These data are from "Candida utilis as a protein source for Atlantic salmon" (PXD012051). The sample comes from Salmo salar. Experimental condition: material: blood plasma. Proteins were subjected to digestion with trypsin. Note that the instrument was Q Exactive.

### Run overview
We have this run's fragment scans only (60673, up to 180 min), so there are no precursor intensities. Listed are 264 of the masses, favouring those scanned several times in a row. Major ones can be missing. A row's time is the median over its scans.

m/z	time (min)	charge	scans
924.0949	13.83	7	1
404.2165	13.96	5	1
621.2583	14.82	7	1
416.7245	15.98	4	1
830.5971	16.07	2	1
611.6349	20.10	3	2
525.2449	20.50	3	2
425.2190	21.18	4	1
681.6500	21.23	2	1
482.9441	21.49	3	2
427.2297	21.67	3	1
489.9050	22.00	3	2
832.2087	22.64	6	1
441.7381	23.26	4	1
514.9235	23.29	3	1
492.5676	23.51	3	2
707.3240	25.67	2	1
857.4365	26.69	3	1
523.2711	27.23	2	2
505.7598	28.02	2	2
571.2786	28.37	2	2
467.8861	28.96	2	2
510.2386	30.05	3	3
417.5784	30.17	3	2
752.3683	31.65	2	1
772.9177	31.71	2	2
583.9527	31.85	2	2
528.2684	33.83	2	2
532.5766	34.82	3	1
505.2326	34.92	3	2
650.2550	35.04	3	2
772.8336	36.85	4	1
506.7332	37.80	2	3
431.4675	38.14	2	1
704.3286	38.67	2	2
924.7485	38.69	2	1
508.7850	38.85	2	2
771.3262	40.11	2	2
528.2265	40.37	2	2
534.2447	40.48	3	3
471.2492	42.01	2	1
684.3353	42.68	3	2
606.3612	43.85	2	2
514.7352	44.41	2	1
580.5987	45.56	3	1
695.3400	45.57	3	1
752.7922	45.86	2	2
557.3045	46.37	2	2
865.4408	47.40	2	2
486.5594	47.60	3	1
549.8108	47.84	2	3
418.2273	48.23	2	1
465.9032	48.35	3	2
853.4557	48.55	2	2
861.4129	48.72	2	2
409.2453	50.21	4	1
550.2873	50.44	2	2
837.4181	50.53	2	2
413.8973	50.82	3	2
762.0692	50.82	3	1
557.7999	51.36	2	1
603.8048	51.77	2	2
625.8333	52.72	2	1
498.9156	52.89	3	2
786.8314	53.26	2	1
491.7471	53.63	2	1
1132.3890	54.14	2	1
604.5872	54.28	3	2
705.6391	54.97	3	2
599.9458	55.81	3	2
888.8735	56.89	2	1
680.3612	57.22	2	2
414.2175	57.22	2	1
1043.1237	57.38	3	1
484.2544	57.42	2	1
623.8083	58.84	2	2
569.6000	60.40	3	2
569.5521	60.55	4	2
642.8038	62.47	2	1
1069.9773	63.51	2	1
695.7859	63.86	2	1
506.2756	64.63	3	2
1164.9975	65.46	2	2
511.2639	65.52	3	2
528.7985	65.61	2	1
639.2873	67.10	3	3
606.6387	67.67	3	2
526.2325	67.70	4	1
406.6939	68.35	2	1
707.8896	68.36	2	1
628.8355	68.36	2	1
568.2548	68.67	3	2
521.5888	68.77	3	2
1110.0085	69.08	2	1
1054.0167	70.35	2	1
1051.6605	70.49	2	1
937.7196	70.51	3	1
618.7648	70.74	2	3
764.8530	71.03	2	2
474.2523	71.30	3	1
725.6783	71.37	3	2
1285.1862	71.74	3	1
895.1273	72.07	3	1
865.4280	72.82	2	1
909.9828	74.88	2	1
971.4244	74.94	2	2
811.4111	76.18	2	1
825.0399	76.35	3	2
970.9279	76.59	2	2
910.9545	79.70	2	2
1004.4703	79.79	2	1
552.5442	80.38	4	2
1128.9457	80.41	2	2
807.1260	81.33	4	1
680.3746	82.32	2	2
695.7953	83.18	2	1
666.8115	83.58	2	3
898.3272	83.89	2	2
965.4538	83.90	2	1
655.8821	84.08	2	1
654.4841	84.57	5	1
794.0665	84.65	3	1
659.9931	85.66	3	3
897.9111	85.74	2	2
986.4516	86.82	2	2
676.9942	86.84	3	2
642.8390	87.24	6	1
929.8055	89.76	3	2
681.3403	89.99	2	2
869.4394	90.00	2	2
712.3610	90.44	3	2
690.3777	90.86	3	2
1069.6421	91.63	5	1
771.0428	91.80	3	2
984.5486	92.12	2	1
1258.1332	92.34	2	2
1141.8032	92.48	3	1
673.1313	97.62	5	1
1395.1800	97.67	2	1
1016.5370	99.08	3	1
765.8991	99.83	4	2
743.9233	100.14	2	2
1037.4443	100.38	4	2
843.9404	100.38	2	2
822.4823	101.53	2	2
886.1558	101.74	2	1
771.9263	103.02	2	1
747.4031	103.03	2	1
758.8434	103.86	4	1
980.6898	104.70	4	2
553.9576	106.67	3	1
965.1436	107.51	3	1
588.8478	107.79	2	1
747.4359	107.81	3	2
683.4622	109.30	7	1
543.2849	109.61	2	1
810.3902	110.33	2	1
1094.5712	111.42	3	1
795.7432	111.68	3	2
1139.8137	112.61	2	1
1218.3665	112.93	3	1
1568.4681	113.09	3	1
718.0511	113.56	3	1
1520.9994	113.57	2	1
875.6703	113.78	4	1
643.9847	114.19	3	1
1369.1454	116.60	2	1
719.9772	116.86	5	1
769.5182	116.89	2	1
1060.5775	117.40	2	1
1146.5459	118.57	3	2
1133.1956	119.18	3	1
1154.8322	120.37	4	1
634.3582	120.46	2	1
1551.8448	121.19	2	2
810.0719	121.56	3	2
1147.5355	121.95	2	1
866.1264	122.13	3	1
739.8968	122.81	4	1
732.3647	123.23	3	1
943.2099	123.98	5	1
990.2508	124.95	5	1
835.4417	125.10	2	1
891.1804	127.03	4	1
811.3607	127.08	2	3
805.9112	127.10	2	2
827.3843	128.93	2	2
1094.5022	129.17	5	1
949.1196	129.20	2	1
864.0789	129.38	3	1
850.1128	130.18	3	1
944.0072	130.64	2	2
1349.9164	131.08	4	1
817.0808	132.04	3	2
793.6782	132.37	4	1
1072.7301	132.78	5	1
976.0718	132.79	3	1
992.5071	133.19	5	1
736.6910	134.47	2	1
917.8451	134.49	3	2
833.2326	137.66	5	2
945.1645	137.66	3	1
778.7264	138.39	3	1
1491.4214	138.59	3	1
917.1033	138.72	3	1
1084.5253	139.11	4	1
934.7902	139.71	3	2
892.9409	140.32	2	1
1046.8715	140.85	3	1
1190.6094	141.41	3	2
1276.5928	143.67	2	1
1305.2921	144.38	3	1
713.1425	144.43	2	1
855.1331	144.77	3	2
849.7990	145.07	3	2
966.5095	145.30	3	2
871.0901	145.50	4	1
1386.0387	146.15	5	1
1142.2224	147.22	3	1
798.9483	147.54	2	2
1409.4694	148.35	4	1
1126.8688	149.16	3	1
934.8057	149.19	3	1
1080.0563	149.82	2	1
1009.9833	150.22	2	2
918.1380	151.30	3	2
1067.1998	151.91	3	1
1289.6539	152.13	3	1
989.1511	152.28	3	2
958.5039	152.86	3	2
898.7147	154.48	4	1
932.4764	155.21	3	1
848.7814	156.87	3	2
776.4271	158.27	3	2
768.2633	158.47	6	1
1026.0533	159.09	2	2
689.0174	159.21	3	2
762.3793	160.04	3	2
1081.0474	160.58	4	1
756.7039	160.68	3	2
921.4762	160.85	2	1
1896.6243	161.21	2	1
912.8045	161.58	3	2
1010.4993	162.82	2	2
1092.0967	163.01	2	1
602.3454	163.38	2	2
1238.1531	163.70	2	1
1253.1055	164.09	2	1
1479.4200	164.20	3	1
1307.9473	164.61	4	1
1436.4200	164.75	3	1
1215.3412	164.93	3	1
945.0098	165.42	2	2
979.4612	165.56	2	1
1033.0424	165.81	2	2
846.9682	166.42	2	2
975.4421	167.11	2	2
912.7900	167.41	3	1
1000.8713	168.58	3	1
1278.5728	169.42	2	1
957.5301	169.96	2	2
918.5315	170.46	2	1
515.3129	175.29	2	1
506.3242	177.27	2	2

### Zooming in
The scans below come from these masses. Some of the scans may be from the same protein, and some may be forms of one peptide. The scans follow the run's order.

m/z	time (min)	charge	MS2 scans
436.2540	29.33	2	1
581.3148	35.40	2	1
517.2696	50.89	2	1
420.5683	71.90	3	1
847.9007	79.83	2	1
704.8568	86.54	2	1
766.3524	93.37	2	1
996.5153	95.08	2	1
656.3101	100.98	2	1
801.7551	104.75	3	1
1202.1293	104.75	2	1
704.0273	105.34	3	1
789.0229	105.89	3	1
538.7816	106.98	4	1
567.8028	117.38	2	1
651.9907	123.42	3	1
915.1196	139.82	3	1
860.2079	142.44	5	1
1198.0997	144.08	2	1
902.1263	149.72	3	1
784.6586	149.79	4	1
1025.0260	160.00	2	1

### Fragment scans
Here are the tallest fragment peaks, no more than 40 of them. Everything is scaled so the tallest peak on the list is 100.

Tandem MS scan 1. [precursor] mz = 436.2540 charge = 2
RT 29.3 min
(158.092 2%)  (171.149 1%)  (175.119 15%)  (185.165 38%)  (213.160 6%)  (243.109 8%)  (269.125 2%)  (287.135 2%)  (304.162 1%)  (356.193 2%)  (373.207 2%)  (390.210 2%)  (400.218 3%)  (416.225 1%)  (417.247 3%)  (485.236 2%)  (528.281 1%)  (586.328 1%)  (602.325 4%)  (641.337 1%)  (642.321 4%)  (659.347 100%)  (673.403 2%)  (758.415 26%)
Best candidate: IVGGQLER
Assignment confidence: 99%
Close rivals: -
Annotated peaks: y(1) 175.119, y(2) 304.162, y(3) 417.247, y(5) 602.325, y(6) 659.347, y(7) 758.415, b(2) 213.160, y(1)-NH3 158.092, y(2)-NH3 287.135, y(3)-NH3 400.218, y(4)-NH3 528.281, y(6)-H2O 641.337, y(6)-NH3 642.321, a(2) 185.165, int GGQ 243.109, int GGQL 356.193

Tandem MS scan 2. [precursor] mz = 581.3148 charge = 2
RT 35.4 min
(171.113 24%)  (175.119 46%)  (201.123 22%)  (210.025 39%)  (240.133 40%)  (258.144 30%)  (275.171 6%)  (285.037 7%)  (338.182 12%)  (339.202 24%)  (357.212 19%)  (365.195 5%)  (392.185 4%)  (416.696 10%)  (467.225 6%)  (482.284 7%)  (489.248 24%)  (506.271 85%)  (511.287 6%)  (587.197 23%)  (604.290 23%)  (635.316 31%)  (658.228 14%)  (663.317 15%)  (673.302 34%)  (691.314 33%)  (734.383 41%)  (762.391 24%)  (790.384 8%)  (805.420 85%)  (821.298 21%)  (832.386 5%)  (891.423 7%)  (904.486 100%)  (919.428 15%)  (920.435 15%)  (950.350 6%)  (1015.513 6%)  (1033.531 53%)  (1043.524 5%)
Best candidate: KEVAVEPSFR
Assignment confidence: 99%
Close rivals: -
Annotated peaks: y(1) 175.119, y(4) 506.271, y(5) 635.316, y(6) 734.383, y(7) 805.420, y(8) 904.486, y(9) 1033.531, b(2) 258.144, b(3) 357.212, y(4)-NH3 489.248, y(9)-H2O 1015.513, b(2)-H2O 240.133, b(3)-H2O 339.202, int VA 171.113

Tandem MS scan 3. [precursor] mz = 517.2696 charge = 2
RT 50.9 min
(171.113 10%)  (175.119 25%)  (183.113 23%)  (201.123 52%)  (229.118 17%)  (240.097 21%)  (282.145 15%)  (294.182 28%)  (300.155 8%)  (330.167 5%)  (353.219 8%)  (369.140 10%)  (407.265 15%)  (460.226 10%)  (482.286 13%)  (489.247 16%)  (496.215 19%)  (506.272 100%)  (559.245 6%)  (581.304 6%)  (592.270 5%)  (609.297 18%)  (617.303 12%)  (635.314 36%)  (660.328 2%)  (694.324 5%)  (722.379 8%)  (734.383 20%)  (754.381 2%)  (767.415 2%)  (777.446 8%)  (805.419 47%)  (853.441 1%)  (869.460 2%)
Compared with scan 2, this peptide measures about 128.09 Da lighter. Recurring here: that scan's y(1), y(4), y(5), y(6) and y(7). Shifted by that mass: scan 2's b(3) to 229.118 (b(2) here).
Best candidate: EVAVEPSFR
Assignment confidence: 99%
Close rivals: -
Annotated peaks: y(1) 175.119, y(4) 506.272, y(5) 635.314, y(6) 734.383, y(7) 805.419, b(2) 229.118, b(3) 300.155, y(4)-NH3 489.247, y(5)-H2O 617.303, b(3)-H2O 282.145, a(2) 201.123, int VA 171.113

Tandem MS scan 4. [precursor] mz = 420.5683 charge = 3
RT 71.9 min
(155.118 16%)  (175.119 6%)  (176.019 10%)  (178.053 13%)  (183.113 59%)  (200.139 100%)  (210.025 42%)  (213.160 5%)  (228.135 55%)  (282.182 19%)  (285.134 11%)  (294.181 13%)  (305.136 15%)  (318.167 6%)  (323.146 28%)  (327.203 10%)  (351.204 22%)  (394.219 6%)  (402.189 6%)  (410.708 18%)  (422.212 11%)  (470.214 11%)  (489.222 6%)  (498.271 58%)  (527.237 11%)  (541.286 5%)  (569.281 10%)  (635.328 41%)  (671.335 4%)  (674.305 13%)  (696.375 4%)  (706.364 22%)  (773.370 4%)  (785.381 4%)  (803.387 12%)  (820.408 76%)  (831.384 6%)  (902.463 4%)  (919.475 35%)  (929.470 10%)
Best candidate: INLVNAHFGFK
Assignment confidence: 99%
Close rivals: -
Annotated peaks: y(2) 294.181, y(3) 351.204, y(4) 498.271, y(5) 635.328, y(5)^2 318.167, y(6) 706.364, y(7) 820.408, y(7)^2 410.708, y(8) 919.475, b(2) 228.135, y(7)-NH3 803.387, a(2) 200.139, int LV 213.160, int HF 285.134, int NAH 323.146, int NLV 327.203, int VNAH 422.212, int NAHF 470.214, int HFGF 489.222

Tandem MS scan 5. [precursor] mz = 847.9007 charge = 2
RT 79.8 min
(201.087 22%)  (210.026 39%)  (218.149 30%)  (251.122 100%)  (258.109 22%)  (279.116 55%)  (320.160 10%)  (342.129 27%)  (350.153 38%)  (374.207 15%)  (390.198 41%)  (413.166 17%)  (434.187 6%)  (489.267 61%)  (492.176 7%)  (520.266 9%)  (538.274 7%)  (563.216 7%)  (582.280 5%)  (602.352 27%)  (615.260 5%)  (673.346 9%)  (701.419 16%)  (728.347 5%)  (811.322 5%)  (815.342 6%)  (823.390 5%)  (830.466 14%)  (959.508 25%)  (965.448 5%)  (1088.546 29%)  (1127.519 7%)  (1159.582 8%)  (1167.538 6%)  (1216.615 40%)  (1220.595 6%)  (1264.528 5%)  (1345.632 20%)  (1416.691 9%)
Best candidate: MFAEGAEEEVIVGDAK
Assignment confidence: 99%
Close rivals: -
Annotated peaks: y(2) 218.149, y(4) 390.198, y(5) 489.267, y(6) 602.352, y(7) 701.419, y(8) 830.466, y(9) 959.508, y(10) 1088.546, y(11) 1159.582, y(12) 1216.615, y(14) 1416.691, b(2) 279.116, b(3) 350.153, a(2) 251.122, int AE 201.087, int AEG 258.109

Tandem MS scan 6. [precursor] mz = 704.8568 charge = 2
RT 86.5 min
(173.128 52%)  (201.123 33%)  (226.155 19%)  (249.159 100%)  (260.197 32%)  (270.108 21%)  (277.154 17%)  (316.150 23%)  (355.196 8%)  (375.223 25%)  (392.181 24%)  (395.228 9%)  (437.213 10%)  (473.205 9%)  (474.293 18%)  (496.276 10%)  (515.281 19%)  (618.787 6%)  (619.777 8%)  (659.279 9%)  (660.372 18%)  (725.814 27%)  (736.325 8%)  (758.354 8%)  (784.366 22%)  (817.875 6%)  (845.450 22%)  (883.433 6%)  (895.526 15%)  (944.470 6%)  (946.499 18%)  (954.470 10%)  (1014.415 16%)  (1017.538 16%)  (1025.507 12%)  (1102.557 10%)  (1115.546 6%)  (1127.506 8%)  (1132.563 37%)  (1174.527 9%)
Best candidate: YLDATGQWVDLK
Assignment confidence: 99%
Close rivals: -
Annotated peaks: y(2) 260.197, y(3) 375.223, y(4) 474.293, y(5) 660.372, y(7) 845.450, y(8) 946.499, y(9) 1017.538, y(10) 1132.563, b(2) 277.154, b(3) 392.181, y(10)-NH3 1115.546, a(2) 249.159

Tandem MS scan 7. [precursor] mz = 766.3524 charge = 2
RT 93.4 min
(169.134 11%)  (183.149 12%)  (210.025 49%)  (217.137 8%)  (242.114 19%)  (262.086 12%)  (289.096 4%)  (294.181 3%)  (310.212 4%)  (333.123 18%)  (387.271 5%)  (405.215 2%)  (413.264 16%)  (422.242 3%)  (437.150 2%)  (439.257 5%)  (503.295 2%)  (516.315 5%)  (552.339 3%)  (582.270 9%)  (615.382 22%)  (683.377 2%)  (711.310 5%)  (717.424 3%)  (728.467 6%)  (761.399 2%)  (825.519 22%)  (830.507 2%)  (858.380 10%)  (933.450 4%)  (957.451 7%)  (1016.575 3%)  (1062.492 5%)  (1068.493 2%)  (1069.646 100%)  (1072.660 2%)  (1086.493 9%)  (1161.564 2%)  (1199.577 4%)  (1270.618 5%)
Best candidate: TC[Carbamidomethyl]AIEVFEC[Carbamidomethyl]QFK
Assignment confidence: 99%
Close rivals: -
Annotated peaks: y(2) 294.181, y(3) 422.242, y(4) 582.270, y(5) 711.310, y(6) 858.380, y(7) 957.451, y(8) 1086.493, y(9) 1199.577, y(10) 1270.618, b(2) 262.086, b(3) 333.123, y(3)-NH3 405.215, int FEC[Carbamidomethyl] 437.150

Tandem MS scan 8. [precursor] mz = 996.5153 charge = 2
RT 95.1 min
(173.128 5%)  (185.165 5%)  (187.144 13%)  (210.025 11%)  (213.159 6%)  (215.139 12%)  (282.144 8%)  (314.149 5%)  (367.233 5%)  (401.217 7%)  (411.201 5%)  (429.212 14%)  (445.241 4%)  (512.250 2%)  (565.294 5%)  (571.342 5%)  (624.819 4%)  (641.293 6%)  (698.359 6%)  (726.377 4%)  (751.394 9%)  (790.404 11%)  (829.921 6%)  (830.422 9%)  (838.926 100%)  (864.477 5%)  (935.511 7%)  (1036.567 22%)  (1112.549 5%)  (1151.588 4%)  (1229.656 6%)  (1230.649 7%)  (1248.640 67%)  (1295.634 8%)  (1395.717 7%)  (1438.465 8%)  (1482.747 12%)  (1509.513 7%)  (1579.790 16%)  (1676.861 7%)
Best candidate: TLTPPSFPDTALSVSTTTR
Assignment confidence: 99%
Close rivals: -
Annotated peaks: y(5) 565.294, y(7) 751.394, y(8) 864.477, y(9) 935.511, y(10) 1036.567, y(11) 1151.588, y(12) 1248.640, y(12)^2 624.819, y(13) 1395.717, y(13)^2 698.359, y(14) 1482.747, y(15) 1579.790, y(15)^2 790.404, y(16) 1676.861, y(16)^2 838.926, b(2) 215.139, y(12)-H2O 1230.649, y(16)-H2O^2 829.921, y(16)-NH3^2 830.422, b(7)-H2O 726.377, a(2) 187.144, int PPS 282.144, int PPSF 429.212, int PPSFPD 641.293

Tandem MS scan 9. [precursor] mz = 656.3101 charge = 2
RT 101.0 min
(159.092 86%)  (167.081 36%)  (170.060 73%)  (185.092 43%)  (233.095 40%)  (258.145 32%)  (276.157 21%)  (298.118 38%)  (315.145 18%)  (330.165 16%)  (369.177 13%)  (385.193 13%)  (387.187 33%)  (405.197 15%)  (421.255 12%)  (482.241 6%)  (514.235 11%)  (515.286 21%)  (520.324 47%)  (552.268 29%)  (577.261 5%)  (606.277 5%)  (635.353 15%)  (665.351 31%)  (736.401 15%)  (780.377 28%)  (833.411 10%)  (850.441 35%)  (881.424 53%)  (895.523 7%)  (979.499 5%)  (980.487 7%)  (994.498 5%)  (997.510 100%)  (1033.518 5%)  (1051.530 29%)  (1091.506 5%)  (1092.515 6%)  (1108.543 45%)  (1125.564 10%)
Best candidate: EMGLTDLFEEK
Assignment confidence: 99%
Close rivals: -
Annotated peaks: y(2) 276.157, y(3) 405.197, y(4) 552.268, y(5) 665.351, y(6) 780.377, y(7) 881.424, y(8) 994.498, y(9) 1051.530, y(2)-H2O 258.145, y(3)-H2O 387.187, y(9)-H2O 1033.518, b(5)-H2O 514.235, a(2) 233.095, int LTD 330.165

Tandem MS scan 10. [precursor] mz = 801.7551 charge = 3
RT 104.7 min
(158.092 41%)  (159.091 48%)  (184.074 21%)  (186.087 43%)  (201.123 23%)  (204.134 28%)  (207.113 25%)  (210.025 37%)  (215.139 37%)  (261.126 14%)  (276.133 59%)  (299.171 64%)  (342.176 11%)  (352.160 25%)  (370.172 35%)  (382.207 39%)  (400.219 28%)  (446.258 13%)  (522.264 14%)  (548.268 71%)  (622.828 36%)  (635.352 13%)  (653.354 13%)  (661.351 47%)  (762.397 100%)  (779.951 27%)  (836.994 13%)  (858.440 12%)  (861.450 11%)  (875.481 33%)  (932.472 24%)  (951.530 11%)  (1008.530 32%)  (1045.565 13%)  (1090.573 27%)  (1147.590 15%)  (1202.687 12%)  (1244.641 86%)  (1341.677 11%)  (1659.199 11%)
Best candidate: NALTLSAFQVNPGSQITINTEGK
Assignment confidence: 99%
Close rivals: -
Annotated peaks: y(2) 204.134, y(5) 548.268, y(6) 661.351, y(7) 762.397, y(8) 875.481, y(10) 1090.573, y(11) 1147.590, y(12) 1244.641, y(12)^2 622.828, b(2) 186.087, b(3) 299.171, b(4) 400.219, b(10) 1045.565, b(4)-H2O 382.207, a(2) 158.092, int LS 201.123, int LT 215.139, int FQ 276.133, int QVN 342.176, int PGSQ 370.172

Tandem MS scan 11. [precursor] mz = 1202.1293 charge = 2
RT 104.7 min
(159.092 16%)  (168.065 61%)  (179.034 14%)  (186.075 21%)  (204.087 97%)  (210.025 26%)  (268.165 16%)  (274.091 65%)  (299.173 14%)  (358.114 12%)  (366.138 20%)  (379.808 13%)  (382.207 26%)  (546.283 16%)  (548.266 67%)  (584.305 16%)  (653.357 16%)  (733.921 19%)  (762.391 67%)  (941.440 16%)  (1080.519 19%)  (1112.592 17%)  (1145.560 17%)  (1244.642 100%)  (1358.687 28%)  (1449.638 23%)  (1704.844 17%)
Same neutral mass as scan 10, in a different charge state and at about the same time. The peaks in common include that scan's b(3), y(5), y(7) and y(12).
Best candidate: NALTLSAFQVNPGSQITINTEGK
Assignment confidence: 60%
Close rivals: -
Annotated peaks: y(5) 548.266, y(7) 762.391, y(12) 1244.642, y(13) 1358.687, b(3) 299.173, b(4)-H2O 382.207, b(7)-H2O 653.357, int PGSQIT 584.305

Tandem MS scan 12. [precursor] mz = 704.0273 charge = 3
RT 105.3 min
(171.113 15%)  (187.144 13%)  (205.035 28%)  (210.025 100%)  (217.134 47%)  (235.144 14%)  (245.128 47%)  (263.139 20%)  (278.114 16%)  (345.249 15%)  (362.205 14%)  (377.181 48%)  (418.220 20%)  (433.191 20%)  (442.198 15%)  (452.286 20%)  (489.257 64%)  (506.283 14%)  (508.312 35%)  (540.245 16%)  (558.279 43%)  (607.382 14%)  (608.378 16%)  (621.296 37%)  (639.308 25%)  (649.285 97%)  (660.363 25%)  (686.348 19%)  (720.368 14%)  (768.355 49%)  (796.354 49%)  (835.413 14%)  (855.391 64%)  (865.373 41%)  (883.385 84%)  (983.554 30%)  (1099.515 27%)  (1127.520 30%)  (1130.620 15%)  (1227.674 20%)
Best candidate: RNFAC[Carbamidomethyl]FSPFVNYVYVVK
Assignment confidence: 99%
Close rivals: -
Annotated peaks: y(3) 345.249, y(4) 508.312, y(5) 607.382, y(8) 983.554, y(9) 1130.620, y(10) 1227.674, b(3) 418.220, b(4) 489.257, b(4)^2 245.128, b(5) 649.285, b(6) 796.354, b(7) 883.385, b(7)^2 442.198, b(9) 1127.520, b(7)-H2O 865.373, b(7)-H2O^2 433.191, a(5) 621.296, a(6) 768.355, a(7) 855.391, a(9) 1099.515, int YV-CO 235.144, int YV 263.139, int NY 278.114, int VYV 362.205, int VNY 377.181, int NYVY 540.245, int PFVNYV 720.368

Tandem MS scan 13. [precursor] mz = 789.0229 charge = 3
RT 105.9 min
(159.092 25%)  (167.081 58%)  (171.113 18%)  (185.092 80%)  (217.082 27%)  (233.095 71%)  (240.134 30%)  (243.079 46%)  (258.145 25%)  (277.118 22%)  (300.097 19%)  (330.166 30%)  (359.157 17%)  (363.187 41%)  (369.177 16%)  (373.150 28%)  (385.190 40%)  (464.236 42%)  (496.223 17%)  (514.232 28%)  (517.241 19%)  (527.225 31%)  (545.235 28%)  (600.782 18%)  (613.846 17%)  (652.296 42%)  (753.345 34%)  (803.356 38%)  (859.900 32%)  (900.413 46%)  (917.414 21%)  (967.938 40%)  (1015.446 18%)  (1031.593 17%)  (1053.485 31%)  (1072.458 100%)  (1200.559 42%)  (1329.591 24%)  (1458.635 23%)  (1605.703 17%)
Against scan 9, the neutral mass is about 1053.44 Da heavier. Shifted by that mass: scan 9's y(2) to 1329.591 (y(12) here), y(3) to 1458.635 (y(13) here), y(4) to 1605.703 (y(14) here).
Best candidate: EMGLTDLFEEKGDFTGMTSEK
Assignment confidence: 99%
Close rivals: -
Annotated peaks: y(3) 363.187, y(4) 464.236, y(6) 652.296, y(7) 753.345, y(8) 900.413, y(9) 1015.446, y(10) 1072.458, y(11) 1200.559, y(11)^2 600.782, y(12) 1329.591, y(13) 1458.635, y(14) 1605.703, y(14)^2 803.356, y(15)^2 859.900, y(16)^2 917.414, y(17)^2 967.938, y(2)-H2O 258.145, b(2)-H2O 243.079, b(3)-H2O 300.097, b(5)-H2O 514.232, a(2) 233.095, int GL 171.113, int TD 217.082, int FE 277.118, int LTD 330.166

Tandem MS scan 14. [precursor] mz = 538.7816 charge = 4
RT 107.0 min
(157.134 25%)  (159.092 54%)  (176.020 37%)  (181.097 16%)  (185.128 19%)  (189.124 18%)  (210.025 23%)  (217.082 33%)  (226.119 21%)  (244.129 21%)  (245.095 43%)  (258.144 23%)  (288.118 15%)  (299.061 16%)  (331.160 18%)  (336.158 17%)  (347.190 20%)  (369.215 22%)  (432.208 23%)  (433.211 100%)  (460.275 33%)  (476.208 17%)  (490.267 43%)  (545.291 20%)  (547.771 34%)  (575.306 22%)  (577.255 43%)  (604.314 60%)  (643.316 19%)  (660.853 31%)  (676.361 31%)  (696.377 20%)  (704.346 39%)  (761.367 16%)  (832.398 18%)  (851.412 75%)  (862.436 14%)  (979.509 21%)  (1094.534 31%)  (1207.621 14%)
Best candidate: SKDTLSEAILDKFEDLAEK
Assignment confidence: 99%
Close rivals: -
Annotated peaks: y(3) 347.190, y(4) 460.275, y(5) 575.306, y(6) 704.346, y(7) 851.412, y(8) 979.509, y(9) 1094.534, y(9)^2 547.771, y(10) 1207.621, y(10)^2 604.314, y(11)^2 660.853, y(12)^2 696.377, b(3) 331.160, b(4) 432.208, b(5) 545.291, b(7) 761.367, b(8) 832.398, y(2)-H2O 258.144, int AI-CO 157.134, int AI 185.128, int DT 217.082, int KD 244.129, int SEA 288.118

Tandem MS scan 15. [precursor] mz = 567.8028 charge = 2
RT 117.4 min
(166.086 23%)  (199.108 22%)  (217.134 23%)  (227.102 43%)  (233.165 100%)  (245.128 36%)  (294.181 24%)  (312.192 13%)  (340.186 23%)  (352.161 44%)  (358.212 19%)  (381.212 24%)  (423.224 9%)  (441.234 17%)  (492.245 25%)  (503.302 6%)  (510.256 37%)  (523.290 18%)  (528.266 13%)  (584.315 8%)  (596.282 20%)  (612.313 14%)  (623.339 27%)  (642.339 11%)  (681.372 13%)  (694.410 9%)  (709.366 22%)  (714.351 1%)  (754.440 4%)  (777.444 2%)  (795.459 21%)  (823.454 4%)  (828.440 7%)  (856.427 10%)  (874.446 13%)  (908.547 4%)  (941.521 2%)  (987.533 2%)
Best candidate: FIVDHPFLF
Assignment confidence: 99%
Close rivals: -
Annotated peaks: y(1) 166.086, y(4) 523.290, y(7) 874.446, y(8) 987.533, b(5) 612.313, b(6) 709.366, b(7) 856.427, a(2) 233.165, a(5) 584.315, a(6) 681.372, a(7) 828.440, int VDH 352.161, int PFL 358.212

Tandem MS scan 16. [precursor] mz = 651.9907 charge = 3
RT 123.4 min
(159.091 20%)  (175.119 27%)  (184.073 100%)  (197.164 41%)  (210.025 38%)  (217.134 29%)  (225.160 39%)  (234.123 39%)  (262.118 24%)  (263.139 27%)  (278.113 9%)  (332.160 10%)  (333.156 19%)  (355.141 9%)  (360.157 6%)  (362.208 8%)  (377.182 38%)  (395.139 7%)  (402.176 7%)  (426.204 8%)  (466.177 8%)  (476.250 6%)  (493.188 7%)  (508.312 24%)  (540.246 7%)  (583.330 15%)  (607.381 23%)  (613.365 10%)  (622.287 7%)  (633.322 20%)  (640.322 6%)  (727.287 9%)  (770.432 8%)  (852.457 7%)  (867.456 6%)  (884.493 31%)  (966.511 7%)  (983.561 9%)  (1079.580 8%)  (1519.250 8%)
Relative to scan 12, this peptide measures about 156.11 Da lighter. Shared peaks include that scan's y(4), y(5) and y(8). Shifted by that mass: scan 12's b(3) to 262.118 (b(2) here), b(4) to 333.156 (b(3) here), b(5) to 493.188 (b(4) here), b(7) to 727.287 (b(6) here).
Best candidate: NFAC[Carbamidomethyl]FSPFVNYVYVVK
Assignment confidence: 99%
Close rivals: -
Annotated peaks: y(4) 508.312, y(5) 607.381, y(7) 884.493, y(8) 983.561, b(2) 262.118, b(3) 333.156, b(4) 493.188, b(6) 727.287, y(7)-NH3 867.456, a(2) 234.123, int FSP 332.160, int VYV 362.208, int VNY 377.182, int C[Carbamidomethyl]FS 395.139, int YVY 426.204, int AC[Carbamidomethyl]FS 466.177, int VNYV 476.250, int NYVY 540.246

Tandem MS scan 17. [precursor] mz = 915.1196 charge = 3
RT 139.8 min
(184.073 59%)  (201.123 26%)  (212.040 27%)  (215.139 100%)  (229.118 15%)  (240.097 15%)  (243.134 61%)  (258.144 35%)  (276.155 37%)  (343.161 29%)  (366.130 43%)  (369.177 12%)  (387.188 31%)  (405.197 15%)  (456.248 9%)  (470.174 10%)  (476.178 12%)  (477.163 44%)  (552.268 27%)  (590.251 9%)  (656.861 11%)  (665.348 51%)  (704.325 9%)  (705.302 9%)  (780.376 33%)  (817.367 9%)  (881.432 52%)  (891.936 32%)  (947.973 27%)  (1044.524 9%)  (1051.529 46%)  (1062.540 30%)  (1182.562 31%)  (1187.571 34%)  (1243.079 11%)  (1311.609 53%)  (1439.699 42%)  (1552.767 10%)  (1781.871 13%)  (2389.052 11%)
Relative to scan 9, the neutral mass is about 1431.73 Da heavier. Shared peaks include that scan's y(2), y(3), y(4), y(5), y(6), y(7) and y(9).
Best candidate: LEQSYDLIDNLKEMGLTDLFEEK
Assignment confidence: 99%
Close rivals: -
Annotated peaks: y(2) 276.155, y(3) 405.197, y(4) 552.268, y(5) 665.348, y(6) 780.376, y(7) 881.432, y(9) 1051.529, y(10) 1182.562, y(11) 1311.609, y(12) 1439.699, y(13) 1552.767, y(15) 1781.871, y(16)^2 947.973, b(2) 243.134, y(2)-H2O 258.144, y(3)-H2O 387.188, a(2) 215.139, int DL-CO 201.123, int DL 229.118, int IDN 343.161, int SYD 366.130

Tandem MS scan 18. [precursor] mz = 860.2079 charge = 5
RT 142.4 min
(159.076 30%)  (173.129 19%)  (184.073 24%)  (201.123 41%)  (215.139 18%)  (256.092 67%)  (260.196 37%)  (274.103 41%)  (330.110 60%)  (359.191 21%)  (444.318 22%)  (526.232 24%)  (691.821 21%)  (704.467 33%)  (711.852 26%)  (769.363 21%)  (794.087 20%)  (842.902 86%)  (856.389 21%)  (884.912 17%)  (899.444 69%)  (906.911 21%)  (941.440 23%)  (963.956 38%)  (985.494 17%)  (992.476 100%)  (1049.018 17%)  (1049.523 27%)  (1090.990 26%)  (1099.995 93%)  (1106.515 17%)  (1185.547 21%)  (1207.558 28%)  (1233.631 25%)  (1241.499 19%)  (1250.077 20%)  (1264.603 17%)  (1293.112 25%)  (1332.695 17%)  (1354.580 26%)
Best candidate: GTDLTSDTAHFLDHSLGLSDDLGELFDRGDDC[Carbamidomethyl]DFLIAIK picked at isotope +2
Assignment confidence: 90%
Close rivals: -
Annotated peaks: y(2) 260.196, y(4) 444.318, y(6) 704.467, y(12)^2 711.852, y(13)^2 769.363, y(14)^2 842.902, y(15)^2 899.444, y(16)^2 963.956, y(17)^2 992.476, y(18)^2 1049.018, y(21)^2 1207.558, b(2) 159.076, b(3) 274.103, b(16)^2 856.389, b(17)^2 884.912, b(18)^2 941.440, b(21)^2 1099.995, b(3)-H2O 256.092, b(21)-H2O^2 1090.990, int SL-CO 173.129, int SL 201.123, int LT 215.139, y(18)^2 M+1 1049.523

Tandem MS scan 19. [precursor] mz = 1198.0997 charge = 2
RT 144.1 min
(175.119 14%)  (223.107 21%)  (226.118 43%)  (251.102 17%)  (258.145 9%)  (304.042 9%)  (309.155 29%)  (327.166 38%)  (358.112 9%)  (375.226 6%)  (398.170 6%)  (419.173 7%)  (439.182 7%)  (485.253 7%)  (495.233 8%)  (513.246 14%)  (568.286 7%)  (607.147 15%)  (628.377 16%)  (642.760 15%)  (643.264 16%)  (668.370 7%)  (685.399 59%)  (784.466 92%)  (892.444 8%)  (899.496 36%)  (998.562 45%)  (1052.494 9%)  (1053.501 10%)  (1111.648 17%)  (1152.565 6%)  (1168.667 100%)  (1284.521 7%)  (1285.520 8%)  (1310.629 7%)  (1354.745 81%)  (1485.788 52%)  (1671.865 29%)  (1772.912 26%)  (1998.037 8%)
Best candidate: SYFPQTWMWGIVDVGPSGLVR
Assignment confidence: 99%
Close rivals: -
Annotated peaks: y(1) 175.119, y(6) 628.377, y(7) 685.399, y(8) 784.466, y(9) 899.496, y(10) 998.562, y(11) 1111.648, y(12) 1168.667, y(13) 1354.745, y(14) 1485.788, y(15) 1671.865, y(16) 1772.912, y(18) 1998.037, b(2) 251.102, b(3) 398.170, y(7)-NH3 668.370, a(2) 223.107, int PQ 226.118, int SGL 258.145, int PQT-H2O 309.155, int PQT 327.166, int TWM 419.173, int PQTW 513.246

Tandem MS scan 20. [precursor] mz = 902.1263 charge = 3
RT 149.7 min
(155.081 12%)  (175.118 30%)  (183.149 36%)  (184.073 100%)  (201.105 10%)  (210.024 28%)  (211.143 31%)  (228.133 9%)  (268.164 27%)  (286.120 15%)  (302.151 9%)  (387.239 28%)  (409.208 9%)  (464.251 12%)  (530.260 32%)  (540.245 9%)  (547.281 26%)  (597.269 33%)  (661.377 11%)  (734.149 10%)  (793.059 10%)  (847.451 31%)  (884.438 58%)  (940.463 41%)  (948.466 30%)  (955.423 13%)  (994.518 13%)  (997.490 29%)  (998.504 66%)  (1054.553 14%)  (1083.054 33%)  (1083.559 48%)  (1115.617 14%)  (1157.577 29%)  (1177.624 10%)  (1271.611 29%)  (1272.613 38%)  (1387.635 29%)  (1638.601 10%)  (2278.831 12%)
Best candidate: [Gln->pyro-Glu]-QISPMGLVQPAAAVVFDYYNPERR
Assignment confidence: 90%
Close rivals: -
Annotated peaks: y(1) 175.118, y(7) 997.490, y(15)^2 884.438, y(16)^2 948.466, y(18)^2 1054.553, y(19)^2 1083.054, b(4) 409.208, b(5) 540.245, b(6) 597.269, int PMG 286.120, int MGL 302.151, y(19)^2 M+1 1083.559

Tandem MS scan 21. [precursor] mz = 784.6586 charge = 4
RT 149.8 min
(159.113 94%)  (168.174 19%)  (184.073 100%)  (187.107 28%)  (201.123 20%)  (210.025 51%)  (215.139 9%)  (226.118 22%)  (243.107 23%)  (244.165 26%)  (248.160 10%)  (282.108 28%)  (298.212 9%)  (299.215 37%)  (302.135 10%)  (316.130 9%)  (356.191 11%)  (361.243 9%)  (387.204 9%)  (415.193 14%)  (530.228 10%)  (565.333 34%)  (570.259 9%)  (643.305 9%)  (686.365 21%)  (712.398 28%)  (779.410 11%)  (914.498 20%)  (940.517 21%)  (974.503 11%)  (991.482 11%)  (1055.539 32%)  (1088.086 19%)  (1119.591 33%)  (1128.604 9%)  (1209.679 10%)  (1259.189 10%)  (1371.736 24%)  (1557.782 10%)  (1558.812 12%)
Best candidate: SVDPSMVLMLLNYLYFKGTWQQKFPK picked at isotope +2
Assignment confidence: 45%
Close rivals: SVDPSMVLMLLN[Deamidated]YLYFKGTWQQKFPK picked at isotope +1, probability 45%
Annotated peaks (best match): y(2) 244.165, y(9) 1119.591, y(12)^2 779.410, y(15)^2 974.503, y(20)^2 1259.189, b(2) 187.107, b(3) 302.135, b(10)-H2O 1055.539, b(14)-H2O 1558.812, a(2) 159.113, int PSM 316.130

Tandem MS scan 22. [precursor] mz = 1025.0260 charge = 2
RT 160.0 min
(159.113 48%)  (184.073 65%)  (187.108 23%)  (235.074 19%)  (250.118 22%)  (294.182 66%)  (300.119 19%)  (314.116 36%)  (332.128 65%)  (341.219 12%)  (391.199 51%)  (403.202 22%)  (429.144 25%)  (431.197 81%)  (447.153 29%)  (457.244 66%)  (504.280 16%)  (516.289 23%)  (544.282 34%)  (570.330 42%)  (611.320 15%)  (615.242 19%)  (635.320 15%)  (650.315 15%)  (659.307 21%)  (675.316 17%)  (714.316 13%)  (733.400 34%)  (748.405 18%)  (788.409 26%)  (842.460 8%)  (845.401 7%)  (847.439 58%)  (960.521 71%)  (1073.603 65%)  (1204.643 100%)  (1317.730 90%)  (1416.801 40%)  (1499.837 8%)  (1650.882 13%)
Best candidate: SVDPSM[Oxidation]VLMLLNYLYFK
Assignment confidence: 99%
Close rivals: -
Annotated peaks: y(2) 294.182, y(3) 457.244, y(4) 570.330, y(5) 733.400, y(6) 847.439, y(7) 960.521, y(8) 1073.603, y(9) 1204.643, y(10) 1317.730, y(11) 1416.801, y(13) 1650.882, b(2) 187.108, b(8) 845.401, y(12)-CH4SO 1499.837, b(6)-H2O 615.242, b(7)-H2O 714.316, a(2) 159.113, int SM[Oxidation] 235.074, int DPS 300.119, int PSM[Oxidation]-H2O 314.116, int PSM[Oxidation] 332.128, int LLN 341.219, int LNY 391.199, int PSM[Oxidation]V 431.197, int DPSM[Oxidation] 447.153, int LLNY 504.280, int PSM[Oxidation]VL 544.282

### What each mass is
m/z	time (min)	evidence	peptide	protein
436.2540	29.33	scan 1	IVGGQLER	Coagulation factor IX-like (A0A1S3SX40)
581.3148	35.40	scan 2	KEVAVEPSFR	Heparin cofactor 2 (A0A1S3NM66)
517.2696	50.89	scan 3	EVAVEPSFR	Heparin cofactor 2 (A0A1S3NM66)
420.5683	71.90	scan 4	INLVNAHFGFK	Heparin cofactor 2 (A0A1S3NM66)
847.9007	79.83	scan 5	MFAEGAEEEVIVGDAK	Complement C4 (A0A1S3T028)
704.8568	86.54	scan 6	YLDATGQWVDLK	Complement C4 (A0A1S3T028)
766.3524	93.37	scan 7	TC[Carbamidomethyl]AIEVFEC[Carbamidomethyl]QFK	Coagulation factor IX-like (A0A1S3SX40)
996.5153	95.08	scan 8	TLTPPSFPDTALSVSTTTR	CO8G
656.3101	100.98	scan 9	EMGLTDLFEEK	Heparin cofactor 2 (A0A1S3NM66)
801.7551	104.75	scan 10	NALTLSAFQVNPGSQITINTEGK	Complement C4 (A0A1S3T028)
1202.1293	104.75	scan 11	NALTLSAFQVNPGSQITINTEGK (uncertain)	Complement C4 (A0A1S3T028), if the peptide is right
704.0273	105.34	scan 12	RNFAC[Carbamidomethyl]FSPFVNYVYVVK	Complement C4 (A0A1S3T028)
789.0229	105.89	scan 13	EMGLTDLFEEKGDFTGMTSEK	Heparin cofactor 2 (A0A1S3NM66)
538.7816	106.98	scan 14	SKDTLSEAILDKFEDLAEK	CO8G
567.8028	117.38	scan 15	FIVDHPFLF	Heparin cofactor 2 (A0A1S3NM66)
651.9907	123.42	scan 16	NFAC[Carbamidomethyl]FSPFVNYVYVVK	Complement C4 (A0A1S3T028)
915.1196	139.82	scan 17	LEQSYDLIDNLKEMGLTDLFEEK	Heparin cofactor 2 (A0A1S3NM66)
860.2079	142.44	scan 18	GTDLTSDTAHFLDHSLGLSDDLGELFDRGDDC[Carbamidomethyl]DFLIAIK picked at isotope +2	LG3BP
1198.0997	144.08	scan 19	SYFPQTWMWGIVDVGPSGLVR	Complement C4 (A0A1S3T028)
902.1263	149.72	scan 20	[Gln->pyro-Glu]-QISPMGLVQPAAAVVFDYYNPERR	Complement C4 (A0A1S3T028)
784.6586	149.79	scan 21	SVDPSMVLMLLNYLYFKGTWQQKFPK picked at isotope +2 (uncertain)	Heparin cofactor 2 (A0A1S3NM66)
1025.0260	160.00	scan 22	SVDPSM[Oxidation]VLMLLNYLYFK	Heparin cofactor 2 (A0A1S3NM66)

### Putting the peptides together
- Scans 1 and 7: 2 peptides of Coagulation factor IX-like (LOC106612366, A0A1S3SX40). These scans cover residues 122-133 and 243-250 of its 483 residues.
- Scans 2, 3, 4, 9, 13, 15, 17, 21 and 22: 9 peptides of Heparin cofactor 2 (LOC106580206, A0A1S3NM66). These scans cover residues 140-150, 242-251, 294-319, 413-445 and 483-491 of its 513 residues.
- Scans 5, 6, 10, 12, 16, 19 and 20: 7 peptides of Complement C4 (LOC106612870, A0A1S3T028). These scans cover residues 433-448, 772-792, 1019-1030, 1328-1350, 1516-1539 and 1586-1602 of its 1719 residues. Scan 11 may belong here too.
- Scans 8 and 14: 2 peptides of Complement component C8 gamma chain (CO8G, B9EM38). These scans cover residues 90-108 and 171-189 of its 221 residues.